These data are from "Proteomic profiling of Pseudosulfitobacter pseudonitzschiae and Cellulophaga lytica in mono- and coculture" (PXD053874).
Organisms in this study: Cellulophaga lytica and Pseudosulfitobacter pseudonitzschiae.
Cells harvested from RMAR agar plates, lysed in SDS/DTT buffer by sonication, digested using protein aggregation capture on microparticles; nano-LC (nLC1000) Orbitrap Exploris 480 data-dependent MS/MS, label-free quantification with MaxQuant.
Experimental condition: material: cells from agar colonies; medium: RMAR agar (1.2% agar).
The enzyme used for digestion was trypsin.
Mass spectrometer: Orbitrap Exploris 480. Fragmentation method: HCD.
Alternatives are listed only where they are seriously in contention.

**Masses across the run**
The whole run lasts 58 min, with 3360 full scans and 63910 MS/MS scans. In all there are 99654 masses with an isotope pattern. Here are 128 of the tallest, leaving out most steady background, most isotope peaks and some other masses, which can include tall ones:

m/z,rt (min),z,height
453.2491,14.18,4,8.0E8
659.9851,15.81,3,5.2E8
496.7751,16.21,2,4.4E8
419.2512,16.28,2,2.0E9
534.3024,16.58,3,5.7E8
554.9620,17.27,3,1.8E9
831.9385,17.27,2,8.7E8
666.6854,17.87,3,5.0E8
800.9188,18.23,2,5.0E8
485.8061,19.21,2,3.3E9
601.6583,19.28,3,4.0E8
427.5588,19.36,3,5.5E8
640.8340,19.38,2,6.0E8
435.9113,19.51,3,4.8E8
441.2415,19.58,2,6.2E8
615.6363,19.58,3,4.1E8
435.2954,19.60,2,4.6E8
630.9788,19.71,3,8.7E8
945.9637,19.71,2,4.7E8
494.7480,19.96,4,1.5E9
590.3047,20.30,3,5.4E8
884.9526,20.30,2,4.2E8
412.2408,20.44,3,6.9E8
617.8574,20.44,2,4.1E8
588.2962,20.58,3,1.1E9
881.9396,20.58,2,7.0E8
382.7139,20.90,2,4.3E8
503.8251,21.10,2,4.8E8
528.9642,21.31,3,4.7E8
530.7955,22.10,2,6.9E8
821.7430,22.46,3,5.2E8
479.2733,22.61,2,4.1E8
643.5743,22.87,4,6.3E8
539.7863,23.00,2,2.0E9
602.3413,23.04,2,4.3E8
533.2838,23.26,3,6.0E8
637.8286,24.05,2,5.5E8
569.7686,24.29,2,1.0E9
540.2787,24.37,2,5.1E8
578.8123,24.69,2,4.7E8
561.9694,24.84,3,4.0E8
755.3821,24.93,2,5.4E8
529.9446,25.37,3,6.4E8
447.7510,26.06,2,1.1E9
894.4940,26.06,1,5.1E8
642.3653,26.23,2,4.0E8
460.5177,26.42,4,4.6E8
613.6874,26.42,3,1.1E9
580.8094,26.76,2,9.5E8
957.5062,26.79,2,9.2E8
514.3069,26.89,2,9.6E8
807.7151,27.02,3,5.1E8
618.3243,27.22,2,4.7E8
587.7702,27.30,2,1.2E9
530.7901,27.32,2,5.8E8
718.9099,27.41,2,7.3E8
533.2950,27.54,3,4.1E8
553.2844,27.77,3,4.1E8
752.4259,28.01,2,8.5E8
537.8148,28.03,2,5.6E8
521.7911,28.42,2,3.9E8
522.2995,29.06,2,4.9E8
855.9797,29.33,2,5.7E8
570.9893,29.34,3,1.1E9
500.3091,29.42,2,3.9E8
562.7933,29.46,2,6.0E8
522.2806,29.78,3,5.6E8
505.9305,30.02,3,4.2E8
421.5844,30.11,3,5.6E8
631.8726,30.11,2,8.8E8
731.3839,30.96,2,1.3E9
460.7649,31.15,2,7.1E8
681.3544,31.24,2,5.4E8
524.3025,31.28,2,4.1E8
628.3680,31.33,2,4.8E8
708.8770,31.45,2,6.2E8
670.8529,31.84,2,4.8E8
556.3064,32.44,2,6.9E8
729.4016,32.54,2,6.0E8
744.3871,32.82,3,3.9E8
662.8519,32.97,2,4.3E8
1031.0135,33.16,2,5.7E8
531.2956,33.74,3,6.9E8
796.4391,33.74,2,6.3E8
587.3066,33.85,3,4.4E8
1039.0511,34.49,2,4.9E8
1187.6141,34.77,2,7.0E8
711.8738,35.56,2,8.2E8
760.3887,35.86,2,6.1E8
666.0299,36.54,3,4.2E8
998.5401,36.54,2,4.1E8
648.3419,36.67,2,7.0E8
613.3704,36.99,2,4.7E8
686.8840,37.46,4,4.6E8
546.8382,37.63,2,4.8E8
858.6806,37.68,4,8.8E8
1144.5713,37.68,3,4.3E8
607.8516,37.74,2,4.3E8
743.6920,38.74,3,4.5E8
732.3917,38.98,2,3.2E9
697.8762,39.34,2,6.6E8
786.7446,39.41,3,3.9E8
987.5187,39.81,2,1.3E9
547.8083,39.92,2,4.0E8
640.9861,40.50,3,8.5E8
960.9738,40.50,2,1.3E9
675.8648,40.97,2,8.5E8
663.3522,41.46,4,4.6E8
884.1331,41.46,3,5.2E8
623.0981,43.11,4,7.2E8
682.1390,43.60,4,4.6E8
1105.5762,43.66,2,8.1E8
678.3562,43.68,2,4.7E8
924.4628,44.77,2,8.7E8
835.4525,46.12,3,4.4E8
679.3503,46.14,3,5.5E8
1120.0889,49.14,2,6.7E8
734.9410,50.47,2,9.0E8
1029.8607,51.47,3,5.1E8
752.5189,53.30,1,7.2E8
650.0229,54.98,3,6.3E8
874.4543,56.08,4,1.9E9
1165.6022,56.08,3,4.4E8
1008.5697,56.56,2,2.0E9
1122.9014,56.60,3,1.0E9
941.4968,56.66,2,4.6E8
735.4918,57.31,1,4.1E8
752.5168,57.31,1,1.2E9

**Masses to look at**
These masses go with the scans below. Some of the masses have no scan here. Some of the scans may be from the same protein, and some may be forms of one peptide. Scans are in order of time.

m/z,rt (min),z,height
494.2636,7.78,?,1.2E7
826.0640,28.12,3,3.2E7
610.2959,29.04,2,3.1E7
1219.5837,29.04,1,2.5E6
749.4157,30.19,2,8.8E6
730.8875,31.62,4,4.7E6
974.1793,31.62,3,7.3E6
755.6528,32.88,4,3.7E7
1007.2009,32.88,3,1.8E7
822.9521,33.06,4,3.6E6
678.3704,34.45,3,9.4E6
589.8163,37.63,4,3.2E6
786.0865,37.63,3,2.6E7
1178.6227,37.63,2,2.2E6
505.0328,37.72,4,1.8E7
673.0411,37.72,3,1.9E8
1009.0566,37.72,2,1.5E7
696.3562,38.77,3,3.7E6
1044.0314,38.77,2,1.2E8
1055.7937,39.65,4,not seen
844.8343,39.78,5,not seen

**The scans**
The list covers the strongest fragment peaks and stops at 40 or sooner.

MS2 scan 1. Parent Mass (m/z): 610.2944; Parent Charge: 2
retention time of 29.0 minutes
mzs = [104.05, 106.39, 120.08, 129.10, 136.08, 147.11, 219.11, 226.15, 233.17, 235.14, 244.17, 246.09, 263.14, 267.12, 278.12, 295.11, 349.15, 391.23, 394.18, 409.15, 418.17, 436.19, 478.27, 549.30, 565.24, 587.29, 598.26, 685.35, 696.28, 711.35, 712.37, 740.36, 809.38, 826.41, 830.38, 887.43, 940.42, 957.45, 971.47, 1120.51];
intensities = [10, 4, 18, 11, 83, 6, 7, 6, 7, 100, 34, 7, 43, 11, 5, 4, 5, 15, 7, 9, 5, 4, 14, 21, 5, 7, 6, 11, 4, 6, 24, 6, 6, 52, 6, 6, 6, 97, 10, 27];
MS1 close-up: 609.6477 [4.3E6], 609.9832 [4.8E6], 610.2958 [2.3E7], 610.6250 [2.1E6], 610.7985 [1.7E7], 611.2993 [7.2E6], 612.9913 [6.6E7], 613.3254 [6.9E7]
Candidate sequences: {"VYMNYASFPK": "99%"}
Protein: Pyruvate kinase (Celly_1256, F0RGQ5)
Fragment annotation: 147.11 = y1 | 244.17 = y2 | 391.23 = y3 | 478.27 = y4 | 549.30 = y5 | 712.37 = y6 | 826.41 = y7 | 957.45 = y8 | 1120.51 = y9 | 263.14 = b2 | 394.18 = b3 | 129.10 = y1-18 | 226.15 = y2-18 | 809.38 = y7-17 | 940.42 = y8-17 | 235.14 = a2 | 246.09 = int. MN | 267.12 = int. YM-28 | 278.12 = int. NY | 295.11 = int. YM | 349.15 = int. NYA | 409.15 = int. YMN | 436.19 = int. NYAS | 104.05 = imm(M) | 120.08 = imm(F) | 136.08 = imm(Y)

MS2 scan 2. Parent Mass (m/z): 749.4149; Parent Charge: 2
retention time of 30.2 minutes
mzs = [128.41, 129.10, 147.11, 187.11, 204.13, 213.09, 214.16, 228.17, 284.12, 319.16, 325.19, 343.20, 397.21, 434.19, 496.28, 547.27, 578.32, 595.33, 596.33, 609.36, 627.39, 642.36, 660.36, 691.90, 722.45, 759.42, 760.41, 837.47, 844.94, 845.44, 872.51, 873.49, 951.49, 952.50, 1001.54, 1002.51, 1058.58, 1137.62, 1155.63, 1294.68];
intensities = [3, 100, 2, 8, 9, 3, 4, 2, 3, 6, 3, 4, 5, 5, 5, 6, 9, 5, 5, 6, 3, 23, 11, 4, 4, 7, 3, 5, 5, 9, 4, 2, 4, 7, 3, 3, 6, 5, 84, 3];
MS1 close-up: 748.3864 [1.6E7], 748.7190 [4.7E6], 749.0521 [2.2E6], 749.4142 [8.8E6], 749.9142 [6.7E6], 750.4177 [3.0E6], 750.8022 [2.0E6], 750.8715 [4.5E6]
Candidate sequences: {"DVKPGELVLLDDGK": "99%"}
Protein: Pyruvate kinase (Celly_1256, F0RGQ5)
Fragment annotation: 147.11 = y1 | 204.13 = y2 | 319.16 = y3 | 434.19 = y4 | 547.27 = y5 | 660.36 = y6 | 759.42 = y7 | 872.51 = y8 | 1058.58 = y10 | 1155.63 = y11 | 578.32 = y11^2 | 642.36 = y12^2 | 691.90 = y13^2 | 343.20 = b3 | 1294.68 = b12 | 129.10 = y1-18 | 1137.62 = y11-18 | 325.19 = b3-18 | 187.11 = a2 | 228.17 = int. VK | 284.12 = int. PGE | 397.21 = int. PGEL | 496.28 = int. PGELV | 609.36 = int. PGELVL

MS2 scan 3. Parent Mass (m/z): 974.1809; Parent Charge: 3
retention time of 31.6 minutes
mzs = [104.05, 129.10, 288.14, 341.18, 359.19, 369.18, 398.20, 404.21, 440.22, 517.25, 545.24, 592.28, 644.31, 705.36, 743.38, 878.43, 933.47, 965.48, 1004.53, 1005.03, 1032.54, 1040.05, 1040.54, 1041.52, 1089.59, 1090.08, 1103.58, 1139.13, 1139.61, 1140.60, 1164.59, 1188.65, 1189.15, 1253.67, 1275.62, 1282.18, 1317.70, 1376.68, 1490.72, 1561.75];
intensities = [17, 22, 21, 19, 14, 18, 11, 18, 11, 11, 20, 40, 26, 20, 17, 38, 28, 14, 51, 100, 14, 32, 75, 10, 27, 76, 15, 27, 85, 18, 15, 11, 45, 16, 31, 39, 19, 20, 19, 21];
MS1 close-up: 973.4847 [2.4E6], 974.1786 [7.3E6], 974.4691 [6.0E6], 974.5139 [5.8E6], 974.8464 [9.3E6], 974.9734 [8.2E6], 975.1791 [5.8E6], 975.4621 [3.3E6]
Candidate sequences: {"GVMAGEVVVAPGDKISFVTGKPFEGTAEK": "90%"}
Protein: Pyruvate kinase (Celly_1256, F0RGQ5)
Fragment annotation: 878.43 = y8 | 1164.59 = y11 | 1004.53 = y19^2 | 1040.05 = y20^2 | 1089.59 = y21^2 | 1139.13 = y22^2 | 1188.65 = y23^2 | 288.14 = b3 | 545.24 = b6 | 644.31 = b7 | 743.38 = b8 | 129.10 = a2 | 517.25 = a6 | 398.20 = int. PGDK | 104.05 = imm(M) | 1005.03 = y19^2 iso1

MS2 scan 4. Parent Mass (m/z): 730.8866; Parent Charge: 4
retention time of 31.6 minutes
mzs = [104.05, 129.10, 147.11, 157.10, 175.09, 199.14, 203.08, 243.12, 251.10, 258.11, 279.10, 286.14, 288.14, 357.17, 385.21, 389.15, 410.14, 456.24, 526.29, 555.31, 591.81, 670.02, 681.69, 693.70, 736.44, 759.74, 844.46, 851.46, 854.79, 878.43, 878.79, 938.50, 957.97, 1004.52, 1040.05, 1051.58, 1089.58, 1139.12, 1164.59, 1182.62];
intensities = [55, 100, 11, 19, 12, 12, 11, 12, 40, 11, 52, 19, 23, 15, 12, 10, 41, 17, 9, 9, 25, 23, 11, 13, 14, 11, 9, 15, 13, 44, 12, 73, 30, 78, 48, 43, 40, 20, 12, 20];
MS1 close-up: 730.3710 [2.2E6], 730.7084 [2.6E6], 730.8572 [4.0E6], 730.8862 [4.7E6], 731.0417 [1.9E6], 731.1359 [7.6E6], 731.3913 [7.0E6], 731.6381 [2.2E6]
Same neutral mass as scan 3, in a different charge state and at about the same time. Shared peaks include that scan's b3, y8, y11, y19^2, y20^2, y21^2 and y22^2.
Candidate sequences: {"GVMAGEVVVAPGDKISFVTGKPFEGTAEK": "90%"}
Protein: Pyruvate kinase (Celly_1256, F0RGQ5)
Fragment annotation: 147.11 = y1 | 878.43 = y8 | 1164.59 = y11 | 1004.52 = y19^2 | 670.02 = y19^3 | 1040.05 = y20^2 | 693.70 = y20^3 | 1089.58 = y21^2 | 1139.12 = y22^2 | 759.74 = y22^3 | 854.79 = y25^3 | 157.10 = b2 | 288.14 = b3 | 129.10 = a2 | 175.09 = int. MA-28 | 199.14 = int. VV | 203.08 = int. MA | 258.11 = int. AGE | 286.14 = int. GEV | 385.21 = int. GEVV | 389.15 = int. MAGE | 104.05 = imm(M)

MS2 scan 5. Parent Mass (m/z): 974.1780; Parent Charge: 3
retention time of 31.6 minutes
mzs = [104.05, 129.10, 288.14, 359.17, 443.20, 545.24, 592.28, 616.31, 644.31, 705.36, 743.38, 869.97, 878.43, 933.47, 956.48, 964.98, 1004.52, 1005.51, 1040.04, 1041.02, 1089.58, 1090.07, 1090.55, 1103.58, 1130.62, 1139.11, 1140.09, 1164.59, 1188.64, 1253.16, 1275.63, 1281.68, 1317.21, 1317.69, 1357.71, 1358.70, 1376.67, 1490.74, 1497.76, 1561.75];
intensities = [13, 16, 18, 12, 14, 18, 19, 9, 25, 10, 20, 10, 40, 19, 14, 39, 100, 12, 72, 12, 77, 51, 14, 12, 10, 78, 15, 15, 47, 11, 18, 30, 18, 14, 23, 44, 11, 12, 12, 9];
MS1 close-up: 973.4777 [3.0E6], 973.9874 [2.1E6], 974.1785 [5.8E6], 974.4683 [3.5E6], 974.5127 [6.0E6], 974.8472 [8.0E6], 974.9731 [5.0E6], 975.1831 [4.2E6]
Same neutral mass as scan 4, in a different charge state and at about the same time. The peaks in common include scan 4's b3, y8, y11, y19^2, y20^2, y21^2 and y22^2.
Candidate sequences: {"GVMAGEVVVAPGDKISFVTGKPFEGTAEK": "90%"}
Protein: Pyruvate kinase (Celly_1256, F0RGQ5)
Fragment annotation: 878.43 = y8 | 1164.59 = y11 | 1497.76 = y14 | 869.97 = y16^2 | 1004.52 = y19^2 | 1040.04 = y20^2 | 1089.58 = y21^2 | 1139.11 = y22^2 | 1188.64 = y23^2 | 1253.16 = y24^2 | 1281.68 = y25^2 | 1317.21 = y26^2 | 288.14 = b3 | 359.17 = b4 | 545.24 = b6 | 644.31 = b7 | 743.38 = b8 | 129.10 = a2 | 616.31 = a7 | 104.05 = imm(M)

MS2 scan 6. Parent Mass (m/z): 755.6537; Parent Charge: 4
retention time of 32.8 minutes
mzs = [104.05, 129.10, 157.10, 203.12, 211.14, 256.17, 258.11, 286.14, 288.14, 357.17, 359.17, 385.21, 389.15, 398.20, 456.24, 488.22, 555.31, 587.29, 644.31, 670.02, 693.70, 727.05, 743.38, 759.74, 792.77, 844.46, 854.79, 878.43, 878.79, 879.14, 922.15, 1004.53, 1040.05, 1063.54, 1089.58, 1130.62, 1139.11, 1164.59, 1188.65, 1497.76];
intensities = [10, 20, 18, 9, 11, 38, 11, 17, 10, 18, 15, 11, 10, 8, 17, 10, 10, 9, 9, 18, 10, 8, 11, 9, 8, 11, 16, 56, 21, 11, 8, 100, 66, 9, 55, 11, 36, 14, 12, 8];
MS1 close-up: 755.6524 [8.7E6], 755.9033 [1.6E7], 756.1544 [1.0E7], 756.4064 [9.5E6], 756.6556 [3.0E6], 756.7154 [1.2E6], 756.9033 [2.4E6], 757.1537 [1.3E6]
Relative to scan 3, this peptide measures about 99.06 Da heavier. Shared peaks include that scan's y8, y11, y19^2, y20^2, y21^2, y22^2 and y23^2. Shifted by that mass: scan 3's b6 to 644.31 (b7 here), b7 to 743.38 (b8 here).
Candidate sequences: {"VGVMAGEVVVAPGDKISFVTGKPFEGTAEK": "90%"}
Protein: Pyruvate kinase (Celly_1256, F0RGQ5)
Fragment annotation: 878.43 = y8 | 1063.54 = y10 | 1164.59 = y11 | 1497.76 = y14 | 1004.53 = y19^2 | 670.02 = y19^3 | 1040.05 = y20^2 | 693.70 = y20^3 | 1089.58 = y21^2 | 1139.11 = y22^2 | 759.74 = y22^3 | 1188.65 = y23^2 | 792.77 = y23^3 | 854.79 = y25^3 | 922.15 = y27^3 | 157.10 = b2 | 256.17 = b3 | 644.31 = b7 | 743.38 = b8 | 129.10 = a2 | 258.11 = int. AGE | 286.14 = int. GEV | 288.14 = int. GVM | 385.21 = int. GEVV | 389.15 = int. MAGE | 398.20 = int. PGDK | 104.05 = imm(M)

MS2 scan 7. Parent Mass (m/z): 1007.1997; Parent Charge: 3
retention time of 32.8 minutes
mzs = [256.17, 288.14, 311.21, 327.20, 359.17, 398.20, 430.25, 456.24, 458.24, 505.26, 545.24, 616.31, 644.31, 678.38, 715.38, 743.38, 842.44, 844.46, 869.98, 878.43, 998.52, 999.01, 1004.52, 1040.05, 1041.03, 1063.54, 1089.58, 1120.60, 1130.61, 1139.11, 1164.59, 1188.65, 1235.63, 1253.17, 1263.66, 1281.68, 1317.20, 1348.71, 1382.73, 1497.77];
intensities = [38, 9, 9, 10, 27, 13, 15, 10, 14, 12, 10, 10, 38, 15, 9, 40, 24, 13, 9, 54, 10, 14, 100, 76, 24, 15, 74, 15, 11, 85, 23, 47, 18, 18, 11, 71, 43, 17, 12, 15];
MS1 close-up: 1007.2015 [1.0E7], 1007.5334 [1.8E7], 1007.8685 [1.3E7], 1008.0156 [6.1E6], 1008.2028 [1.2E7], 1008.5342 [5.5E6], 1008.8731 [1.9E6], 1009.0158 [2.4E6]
The same neutral mass as scan 6, at another charge and at about the same time. The peaks in common include scan 6's y10, y11, y14, y19^2, y20^2, y21^2, y22^2 and y23^2.
Candidate sequences: {"VGVMAGEVVVAPGDKISFVTGKPFEGTAEK": "99%"}
Protein: Pyruvate kinase (Celly_1256, F0RGQ5)
Fragment annotation: 505.26 = y5 | 878.43 = y8 | 1063.54 = y10 | 1164.59 = y11 | 1263.66 = y12 | 1497.77 = y14 | 869.98 = y16^2 | 1004.52 = y19^2 | 1040.05 = y20^2 | 1089.58 = y21^2 | 1139.11 = y22^2 | 1188.65 = y23^2 | 1253.17 = y24^2 | 1281.68 = y25^2 | 1317.20 = y26^2 | 1382.73 = y27^2 | 256.17 = b3 | 458.24 = b5 | 644.31 = b7 | 743.38 = b8 | 842.44 = b9 | 1130.61 = y22-17^2 | 430.25 = a5 | 616.31 = a7 | 715.38 = a8 | 288.14 = int. GVM | 398.20 = int. PGDK

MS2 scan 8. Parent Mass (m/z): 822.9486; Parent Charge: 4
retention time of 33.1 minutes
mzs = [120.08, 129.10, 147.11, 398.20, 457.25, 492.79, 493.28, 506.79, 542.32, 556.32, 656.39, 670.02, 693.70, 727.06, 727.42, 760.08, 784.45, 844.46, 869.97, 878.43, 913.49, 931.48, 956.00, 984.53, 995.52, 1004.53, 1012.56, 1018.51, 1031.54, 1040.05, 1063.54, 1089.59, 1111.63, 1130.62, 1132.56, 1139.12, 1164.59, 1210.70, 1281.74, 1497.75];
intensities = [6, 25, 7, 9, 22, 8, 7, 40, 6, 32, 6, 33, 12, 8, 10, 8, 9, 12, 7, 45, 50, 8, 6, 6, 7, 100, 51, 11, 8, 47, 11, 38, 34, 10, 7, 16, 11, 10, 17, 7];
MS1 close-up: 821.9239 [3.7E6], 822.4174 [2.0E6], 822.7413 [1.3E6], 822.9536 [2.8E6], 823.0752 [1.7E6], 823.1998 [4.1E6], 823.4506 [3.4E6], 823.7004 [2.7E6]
Compared with scan 6, the neutral mass is about 269.18 Da heavier. Recurring here: that scan's y10, y11, y19^2, y19^3, y20^2, y20^3, y21^2 and y22^2. Moved by the same mass: that scan's b7 to 913.49 (b9 here), b8 to 1012.56 (b10 here).
Candidate sequences: {"LRVGVMAGEVVVAPGDKISFVTGKPFEGTAEK": "90%"}
Protein: Pyruvate kinase (Celly_1256, F0RGQ5)
Fragment annotation: 147.11 = y1 | 878.43 = y8 | 1063.54 = y10 | 1164.59 = y11 | 869.97 = y16^2 | 956.00 = y18^2 | 1004.53 = y19^2 | 670.02 = y19^3 | 1040.05 = y20^2 | 693.70 = y20^3 | 1089.59 = y21^2 | 1139.12 = y22^2 | 656.39 = b6 | 784.45 = b8 | 913.49 = b9 | 457.25 = b9^2 | 1012.56 = b10 | 506.79 = b10^2 | 1111.63 = b11 | 556.32 = b11^2 | 1210.70 = b12 | 1281.74 = b13 | 129.10 = y1-18 | 1031.54 = y20-17^2 | 398.20 = int. PGDK | 120.08 = imm(F)

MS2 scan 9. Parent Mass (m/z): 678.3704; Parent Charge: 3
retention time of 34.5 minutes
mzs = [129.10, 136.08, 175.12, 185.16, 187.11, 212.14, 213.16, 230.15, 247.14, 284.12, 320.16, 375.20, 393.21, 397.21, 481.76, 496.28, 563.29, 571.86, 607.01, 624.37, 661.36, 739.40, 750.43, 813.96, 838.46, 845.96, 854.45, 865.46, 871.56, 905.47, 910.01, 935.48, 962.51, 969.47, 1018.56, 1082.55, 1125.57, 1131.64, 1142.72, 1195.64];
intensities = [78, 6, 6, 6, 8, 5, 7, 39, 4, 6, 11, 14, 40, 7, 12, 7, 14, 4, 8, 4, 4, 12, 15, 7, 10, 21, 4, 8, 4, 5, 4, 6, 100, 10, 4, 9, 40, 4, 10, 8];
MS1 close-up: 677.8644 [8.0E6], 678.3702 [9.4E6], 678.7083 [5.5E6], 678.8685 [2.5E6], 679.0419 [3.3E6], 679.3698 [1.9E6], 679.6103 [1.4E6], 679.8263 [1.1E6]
Against scan 2, the neutral mass is about 535.27 Da heavier. Moved by the same mass, divided by the ion's charge: scan 2's y3 to 854.45 (y7 here), y4 to 969.47 (y8 here), y5 to 1082.55 (y9 here), y6 to 1195.64 (y10 here), y11^2 to 845.96 (y15^2 here).
Candidate sequences: {"DVKPGELVLLDDGKLM[Oxidation]FK": "90%"}
Protein: Pyruvate kinase (Celly_1256, F0RGQ5)
Fragment annotation: 854.45 = y7 | 969.47 = y8 | 1082.55 = y9 | 1195.64 = y10 | 845.96 = y15^2 | 910.01 = y16^2 | 607.01 = y16^3 | 739.40 = b7 | 838.46 = b8 | 129.10 = y1-18 | 905.47 = y8-64 | 1018.56 = y9-64 | 1131.64 = y10-64 | 813.96 = y15-64^2 | 935.48 = b17-17^2 | 187.11 = a2
Probably co-isolated: TKYPDAMLLFR/2 at m/z 677.87, with 175.12 = y1 | 230.15 = b2 | 393.21 = b3 | 750.43 = y6 | 865.46 = y7 | 962.51 = y8 | 1125.57 = y9

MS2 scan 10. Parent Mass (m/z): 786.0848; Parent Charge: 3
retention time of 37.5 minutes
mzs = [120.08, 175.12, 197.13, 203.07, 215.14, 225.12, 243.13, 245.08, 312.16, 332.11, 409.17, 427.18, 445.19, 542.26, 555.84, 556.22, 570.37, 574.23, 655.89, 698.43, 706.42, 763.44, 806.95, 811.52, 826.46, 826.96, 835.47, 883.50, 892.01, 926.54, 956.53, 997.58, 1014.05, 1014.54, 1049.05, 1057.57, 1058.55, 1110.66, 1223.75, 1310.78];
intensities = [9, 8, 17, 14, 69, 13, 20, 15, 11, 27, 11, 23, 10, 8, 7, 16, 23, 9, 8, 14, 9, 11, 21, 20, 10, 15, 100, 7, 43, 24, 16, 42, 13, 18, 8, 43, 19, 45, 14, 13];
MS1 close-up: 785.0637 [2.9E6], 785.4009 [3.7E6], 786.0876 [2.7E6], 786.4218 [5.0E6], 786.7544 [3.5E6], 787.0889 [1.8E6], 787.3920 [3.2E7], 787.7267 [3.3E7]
Candidate sequences: {"ELSDELGSNTSILADLQGPKLR": "99%"}
Protein: Pyruvate kinase (Celly_1256, F0RGQ5)
Fragment annotation: 175.12 = y1 | 570.37 = y5 | 698.43 = y6 | 811.52 = y7 | 926.54 = y8 | 997.58 = y9 | 1110.66 = y10 | 555.84 = y10^2 | 1223.75 = y11 | 1310.78 = y12 | 655.89 = y12^2 | 706.42 = y13^2 | 763.44 = y14^2 | 806.95 = y15^2 | 835.47 = y16^2 | 892.01 = y17^2 | 956.53 = y18^2 | 1014.05 = y19^2 | 1057.57 = y20^2 | 243.13 = b2 | 445.19 = b4 | 574.23 = b5 | 826.46 = y16-18^2 | 826.96 = y16-17^2 | 1049.05 = y20-17^2 | 225.12 = b2-18 | 312.16 = b3-18 | 427.18 = b4-18 | 556.22 = b5-18 | 215.14 = a2 | 203.07 = int. SD | 245.08 = int. DE | 332.11 = int. SDE | 1014.54 = y19^2 iso1

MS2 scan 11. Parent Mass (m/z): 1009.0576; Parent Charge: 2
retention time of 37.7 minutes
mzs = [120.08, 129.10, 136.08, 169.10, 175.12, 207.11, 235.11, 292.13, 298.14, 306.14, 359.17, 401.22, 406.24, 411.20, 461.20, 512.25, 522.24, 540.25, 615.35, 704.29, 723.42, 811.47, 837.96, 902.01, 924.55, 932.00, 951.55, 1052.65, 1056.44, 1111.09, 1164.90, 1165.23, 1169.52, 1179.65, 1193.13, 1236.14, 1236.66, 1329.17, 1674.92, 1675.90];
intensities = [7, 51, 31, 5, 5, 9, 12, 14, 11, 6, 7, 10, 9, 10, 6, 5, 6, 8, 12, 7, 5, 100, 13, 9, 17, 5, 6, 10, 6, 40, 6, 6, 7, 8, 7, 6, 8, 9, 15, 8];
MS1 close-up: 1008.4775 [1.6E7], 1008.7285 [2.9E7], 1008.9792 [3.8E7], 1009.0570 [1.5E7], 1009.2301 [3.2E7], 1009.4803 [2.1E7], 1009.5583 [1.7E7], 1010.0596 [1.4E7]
Against scan 2, the neutral mass is about 519.29 Da heavier. Moved by the same mass, divided by the ion's charge: scan 2's y2 to 723.42 (y6 here), y11 to 1674.92 (y15 here), y11^2 to 837.96 (y15^2 here), y12^2 to 902.01 (y16^2 here).
Candidate sequences: {"DVKPGELVLLDDGKLMFK": "90%"}
Protein: Pyruvate kinase (Celly_1256, F0RGQ5)
Fragment annotation: 723.42 = y6 | 1674.92 = y15 | 837.96 = y15^2 | 902.01 = y16^2 | 951.55 = b9 | 1179.65 = b11 | 129.10 = y1-18 | 120.08 = imm(F)
Probably co-isolated: YAGFTPAEYNEMGESYPNFSSHDEAALKIPVTLPER/4 at m/z 1008.48, with 175.12 = y1 | 235.11 = b2 | 292.13 = b3 | 401.22 = y3 | 540.25 = b5 | 615.35 = y5 | 811.47 = y7 | 924.55 = y8 | 1052.65 = y9

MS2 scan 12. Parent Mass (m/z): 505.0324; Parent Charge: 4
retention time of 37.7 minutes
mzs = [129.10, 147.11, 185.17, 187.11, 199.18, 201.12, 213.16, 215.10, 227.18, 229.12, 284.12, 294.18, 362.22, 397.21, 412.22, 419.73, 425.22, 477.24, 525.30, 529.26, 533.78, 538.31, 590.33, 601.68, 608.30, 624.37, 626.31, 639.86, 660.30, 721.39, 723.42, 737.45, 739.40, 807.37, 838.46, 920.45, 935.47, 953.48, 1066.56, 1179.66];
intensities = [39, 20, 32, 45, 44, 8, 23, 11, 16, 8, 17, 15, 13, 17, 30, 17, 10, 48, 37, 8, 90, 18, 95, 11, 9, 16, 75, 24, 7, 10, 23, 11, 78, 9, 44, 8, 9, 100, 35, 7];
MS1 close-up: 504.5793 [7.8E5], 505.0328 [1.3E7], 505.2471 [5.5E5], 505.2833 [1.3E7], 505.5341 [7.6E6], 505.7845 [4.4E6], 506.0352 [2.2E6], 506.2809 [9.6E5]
Compared with scan 9, the neutral mass is about 15.99 Da lighter. Recurring here: that scan's b7. Moved by the same mass, divided by the ion's charge: that scan's y8 to 953.48, y9 to 1066.56, y16^3 to 601.68.
Candidate sequences: {"DVKPGELVLLDDGKLMFK": "99%"}
Protein: Pyruvate kinase (Celly_1256, F0RGQ5)
Fragment annotation: 147.11 = y1 | 294.18 = y2 | 425.22 = y3 | 538.31 = y4 | 723.42 = y6 | 362.22 = y6^2 | 953.48 = y8 | 477.24 = y8^2 | 1066.56 = y9 | 533.78 = y9^2 | 639.86 = y11^2 | 601.68 = y16^3 | 215.10 = b2 | 626.31 = b6 | 739.40 = b7 | 1179.66 = b11 | 129.10 = y1-18 | 935.47 = y8-18 | 608.30 = b6-18 | 721.39 = b7-18 | 187.11 = a2 | 185.17 = int. LV-28 | 199.18 = int. LL-28 | 201.12 = int. LD-28 | 213.16 = int. LV | 227.18 = int. LL | 229.12 = int. LD | 284.12 = int. PGE | 397.21 = int. PGEL | 412.22 = int. KPGE

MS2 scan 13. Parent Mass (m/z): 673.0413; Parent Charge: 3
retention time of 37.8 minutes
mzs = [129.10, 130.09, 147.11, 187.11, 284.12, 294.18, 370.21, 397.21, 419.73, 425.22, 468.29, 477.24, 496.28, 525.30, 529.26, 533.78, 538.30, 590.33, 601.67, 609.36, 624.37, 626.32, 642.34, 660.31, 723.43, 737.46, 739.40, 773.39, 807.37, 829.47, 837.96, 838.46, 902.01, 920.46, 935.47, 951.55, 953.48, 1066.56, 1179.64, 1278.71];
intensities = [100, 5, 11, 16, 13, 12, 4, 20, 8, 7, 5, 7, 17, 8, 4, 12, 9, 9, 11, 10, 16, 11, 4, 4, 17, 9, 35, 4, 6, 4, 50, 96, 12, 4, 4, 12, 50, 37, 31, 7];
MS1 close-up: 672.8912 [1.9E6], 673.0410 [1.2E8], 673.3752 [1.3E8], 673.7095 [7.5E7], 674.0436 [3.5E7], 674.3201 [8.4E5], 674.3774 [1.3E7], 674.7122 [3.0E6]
The same neutral mass as scan 11, in a different charge state and at about the same time. Recurring here: that scan's b9, y6, y15^2 and y16^2.
Candidate sequences: {"DVKPGELVLLDDGKLMFK": "99%"}
Protein: Pyruvate kinase (Celly_1256, F0RGQ5)
Fragment annotation: 147.11 = y1 | 294.18 = y2 | 425.22 = y3 | 538.30 = y4 | 723.43 = y6 | 953.48 = y8 | 477.24 = y8^2 | 1066.56 = y9 | 533.78 = y9^2 | 1278.71 = y11 | 837.96 = y15^2 | 902.01 = y16^2 | 601.67 = y16^3 | 626.32 = b6 | 739.40 = b7 | 370.21 = b7^2 | 838.46 = b8 | 951.55 = b9 | 129.10 = y1-18 | 130.09 = y1-17 | 935.47 = y8-18 | 187.11 = a2 | 284.12 = int. PGE | 397.21 = int. PGEL | 496.28 = int. PGELV | 609.36 = int. PGELVL

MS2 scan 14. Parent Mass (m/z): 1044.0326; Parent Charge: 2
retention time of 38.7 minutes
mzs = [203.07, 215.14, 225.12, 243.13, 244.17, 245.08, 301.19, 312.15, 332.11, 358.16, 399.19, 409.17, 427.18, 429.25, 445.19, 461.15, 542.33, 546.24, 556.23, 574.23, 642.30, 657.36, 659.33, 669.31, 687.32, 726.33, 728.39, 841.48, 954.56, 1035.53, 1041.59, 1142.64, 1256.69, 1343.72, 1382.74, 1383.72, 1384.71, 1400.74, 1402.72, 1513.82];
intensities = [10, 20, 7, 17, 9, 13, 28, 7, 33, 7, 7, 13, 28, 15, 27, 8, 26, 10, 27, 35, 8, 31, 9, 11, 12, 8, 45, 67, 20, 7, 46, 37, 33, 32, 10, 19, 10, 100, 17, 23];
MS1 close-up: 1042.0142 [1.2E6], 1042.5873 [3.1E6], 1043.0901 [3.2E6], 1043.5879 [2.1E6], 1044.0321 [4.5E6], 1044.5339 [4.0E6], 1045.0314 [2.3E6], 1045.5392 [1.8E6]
Relative to scan 10, this peptide measures about 269.18 Da lighter. Shared peaks include scan 10's b2, b4 and b5. Shifted by that mass: scan 10's y5 to 301.19 (y3 here), y6 to 429.25 (y4 here), y7 to 542.33 (y5 here), y8 to 657.36 (y6 here), y9 to 728.39 (y7 here).
Candidate sequences: {"ELSDELGSNTSILADLQGPK": "99%"}
Protein: Pyruvate kinase (Celly_1256, F0RGQ5)
Fragment annotation: 244.17 = y2 | 301.19 = y3 | 429.25 = y4 | 542.33 = y5 | 657.36 = y6 | 728.39 = y7 | 841.48 = y8 | 954.56 = y9 | 1041.59 = y10 | 1142.64 = y11 | 1256.69 = y12 | 1343.72 = y13 | 1400.74 = y14 | 1513.82 = y15 | 243.13 = b2 | 445.19 = b4 | 574.23 = b5 | 687.32 = b6 | 1382.74 = y14-18 | 1383.72 = y14-17 | 225.12 = b2-18 | 312.15 = b3-18 | 427.18 = b4-18 | 556.23 = b5-18 | 669.31 = b6-18 | 726.33 = b7-18 | 215.14 = a2 | 546.24 = a5 | 659.33 = a6 | 1035.53 = precursor-17^2 | 203.07 = int. SD | 245.08 = int. DE | 332.11 = int. SDE | 358.16 = int. DEL

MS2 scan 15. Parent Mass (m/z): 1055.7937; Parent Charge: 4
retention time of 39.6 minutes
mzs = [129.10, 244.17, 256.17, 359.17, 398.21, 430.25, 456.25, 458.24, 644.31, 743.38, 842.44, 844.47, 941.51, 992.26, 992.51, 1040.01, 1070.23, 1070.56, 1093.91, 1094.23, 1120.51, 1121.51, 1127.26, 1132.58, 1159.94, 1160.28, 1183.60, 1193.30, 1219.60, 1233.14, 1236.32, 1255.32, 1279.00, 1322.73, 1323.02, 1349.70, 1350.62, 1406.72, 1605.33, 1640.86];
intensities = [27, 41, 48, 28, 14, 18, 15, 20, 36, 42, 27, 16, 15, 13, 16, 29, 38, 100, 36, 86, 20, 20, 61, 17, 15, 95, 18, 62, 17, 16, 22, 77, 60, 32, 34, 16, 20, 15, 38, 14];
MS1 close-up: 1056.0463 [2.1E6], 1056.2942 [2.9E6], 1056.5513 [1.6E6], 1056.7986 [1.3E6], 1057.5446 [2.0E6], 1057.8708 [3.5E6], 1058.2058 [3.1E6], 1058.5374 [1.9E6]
Relative to scan 6, this peptide measures about 1200.56 Da heavier. Shared peaks include that scan's b3, b7 and b8. Shifted by that mass, divided by the ion's charge: that scan's y19^3 to 1070.23 (y29^3 here), y20^3 to 1093.91 (y30^3 here), y22^3 to 1159.94 (y32^3 here).
Candidate sequences: {"VGVMAGEVVVAPGDKISFVTGKPFEGTAEKVYMNYASFPK": "90%"}
Protein: Pyruvate kinase (Celly_1256, F0RGQ5)
Fragment annotation: 244.17 = y2 | 1120.51 = y9 | 1219.60 = y10 | 1040.01 = y18^2 | 1132.58 = y20^2 | 1070.23 = y29^3 | 1093.91 = y30^3 | 1159.94 = y32^3 | 256.17 = b3 | 458.24 = b5 | 644.31 = b7 | 743.38 = b8 | 842.44 = b9 | 941.51 = b10 | 129.10 = a2 | 430.25 = a5 | 398.21 = int. PGDK | 1070.56 = y29^3 iso1 | 1094.23 = y30^3 iso1 | 1121.51 = y9 iso1

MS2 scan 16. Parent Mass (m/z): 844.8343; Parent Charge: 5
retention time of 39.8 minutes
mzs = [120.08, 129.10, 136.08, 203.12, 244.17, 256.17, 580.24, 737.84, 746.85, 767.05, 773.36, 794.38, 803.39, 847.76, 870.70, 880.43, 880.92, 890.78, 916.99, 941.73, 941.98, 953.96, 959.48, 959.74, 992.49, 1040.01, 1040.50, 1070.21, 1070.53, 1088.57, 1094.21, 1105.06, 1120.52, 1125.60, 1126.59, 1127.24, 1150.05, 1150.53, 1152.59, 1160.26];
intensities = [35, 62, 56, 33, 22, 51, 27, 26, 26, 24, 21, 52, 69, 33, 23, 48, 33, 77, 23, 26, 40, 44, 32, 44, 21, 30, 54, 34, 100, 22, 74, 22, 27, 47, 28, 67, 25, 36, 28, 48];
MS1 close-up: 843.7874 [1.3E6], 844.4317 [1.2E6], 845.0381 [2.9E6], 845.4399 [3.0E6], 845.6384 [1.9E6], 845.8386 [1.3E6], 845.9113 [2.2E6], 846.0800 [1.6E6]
Same neutral mass as scan 15, at another charge and at about the same time. The peaks in common include scan 15's b3, y2, y9, y18^2 and y29^3.
Candidate sequences: {"VGVMAGEVVVAPGDKISFVTGKPFEGTAEKVYMNYASFPK": "60%"}
Protein: Pyruvate kinase (Celly_1256, F0RGQ5), if the peptide is right
Fragment annotation: 244.17 = y2 | 1120.52 = y9 | 1040.01 = y18^2 | 1070.21 = y29^3 | 256.17 = b3 | 1088.57 = b32^3 | 129.10 = a2 | 120.08 = imm(F) | 136.08 = imm(Y) | 1040.50 = y18^2 iso1

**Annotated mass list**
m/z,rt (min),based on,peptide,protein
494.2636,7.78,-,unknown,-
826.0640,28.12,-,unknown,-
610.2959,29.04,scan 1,VYMNYASFPK,Pyruvate kinase (F0RGQ5)
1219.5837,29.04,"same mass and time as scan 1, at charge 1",VYMNYASFPK,Pyruvate kinase (F0RGQ5)
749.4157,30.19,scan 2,DVKPGELVLLDDGK,Pyruvate kinase (F0RGQ5)
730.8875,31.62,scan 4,GVMAGEVVVAPGDKISFVTGKPFEGTAEK,Pyruvate kinase (F0RGQ5)
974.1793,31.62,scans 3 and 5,GVMAGEVVVAPGDKISFVTGKPFEGTAEK,Pyruvate kinase (F0RGQ5)
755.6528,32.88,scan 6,VGVMAGEVVVAPGDKISFVTGKPFEGTAEK,Pyruvate kinase (F0RGQ5)
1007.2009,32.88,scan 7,VGVMAGEVVVAPGDKISFVTGKPFEGTAEK,Pyruvate kinase (F0RGQ5)
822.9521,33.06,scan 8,LRVGVMAGEVVVAPGDKISFVTGKPFEGTAEK,Pyruvate kinase (F0RGQ5)
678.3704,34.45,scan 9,DVKPGELVLLDDGKLM[Oxidation]FK,Pyruvate kinase (F0RGQ5)
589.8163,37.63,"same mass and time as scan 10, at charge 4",ELSDELGSNTSILADLQGPKLR,Pyruvate kinase (F0RGQ5)
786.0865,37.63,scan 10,ELSDELGSNTSILADLQGPKLR,Pyruvate kinase (F0RGQ5)
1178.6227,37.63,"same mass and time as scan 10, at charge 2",ELSDELGSNTSILADLQGPKLR,Pyruvate kinase (F0RGQ5)
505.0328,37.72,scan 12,DVKPGELVLLDDGKLMFK,Pyruvate kinase (F0RGQ5)
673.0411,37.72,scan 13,DVKPGELVLLDDGKLMFK,Pyruvate kinase (F0RGQ5)
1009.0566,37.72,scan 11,DVKPGELVLLDDGKLMFK,Pyruvate kinase (F0RGQ5)
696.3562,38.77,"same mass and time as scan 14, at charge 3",ELSDELGSNTSILADLQGPK,Pyruvate kinase (F0RGQ5)
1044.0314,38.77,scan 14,ELSDELGSNTSILADLQGPK,Pyruvate kinase (F0RGQ5)
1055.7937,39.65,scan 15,VGVMAGEVVVAPGDKISFVTGKPFEGTAEKVYMNYASFPK,Pyruvate kinase (F0RGQ5)
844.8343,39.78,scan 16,VGVMAGEVVVAPGDKISFVTGKPFEGTAEKVYMNYASFPK (uncertain),"Pyruvate kinase (F0RGQ5), if the peptide is right"

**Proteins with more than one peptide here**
- Scans 1, 2, 3, 4, 5, 6, 7, 8, 9, 10, 11, 12, 13, 14 and 15: 9 peptides of Pyruvate kinase (Celly_1256, F0RGQ5). These scans cover residues 55-134 of its 482 residues. Scan 16 may belong here too.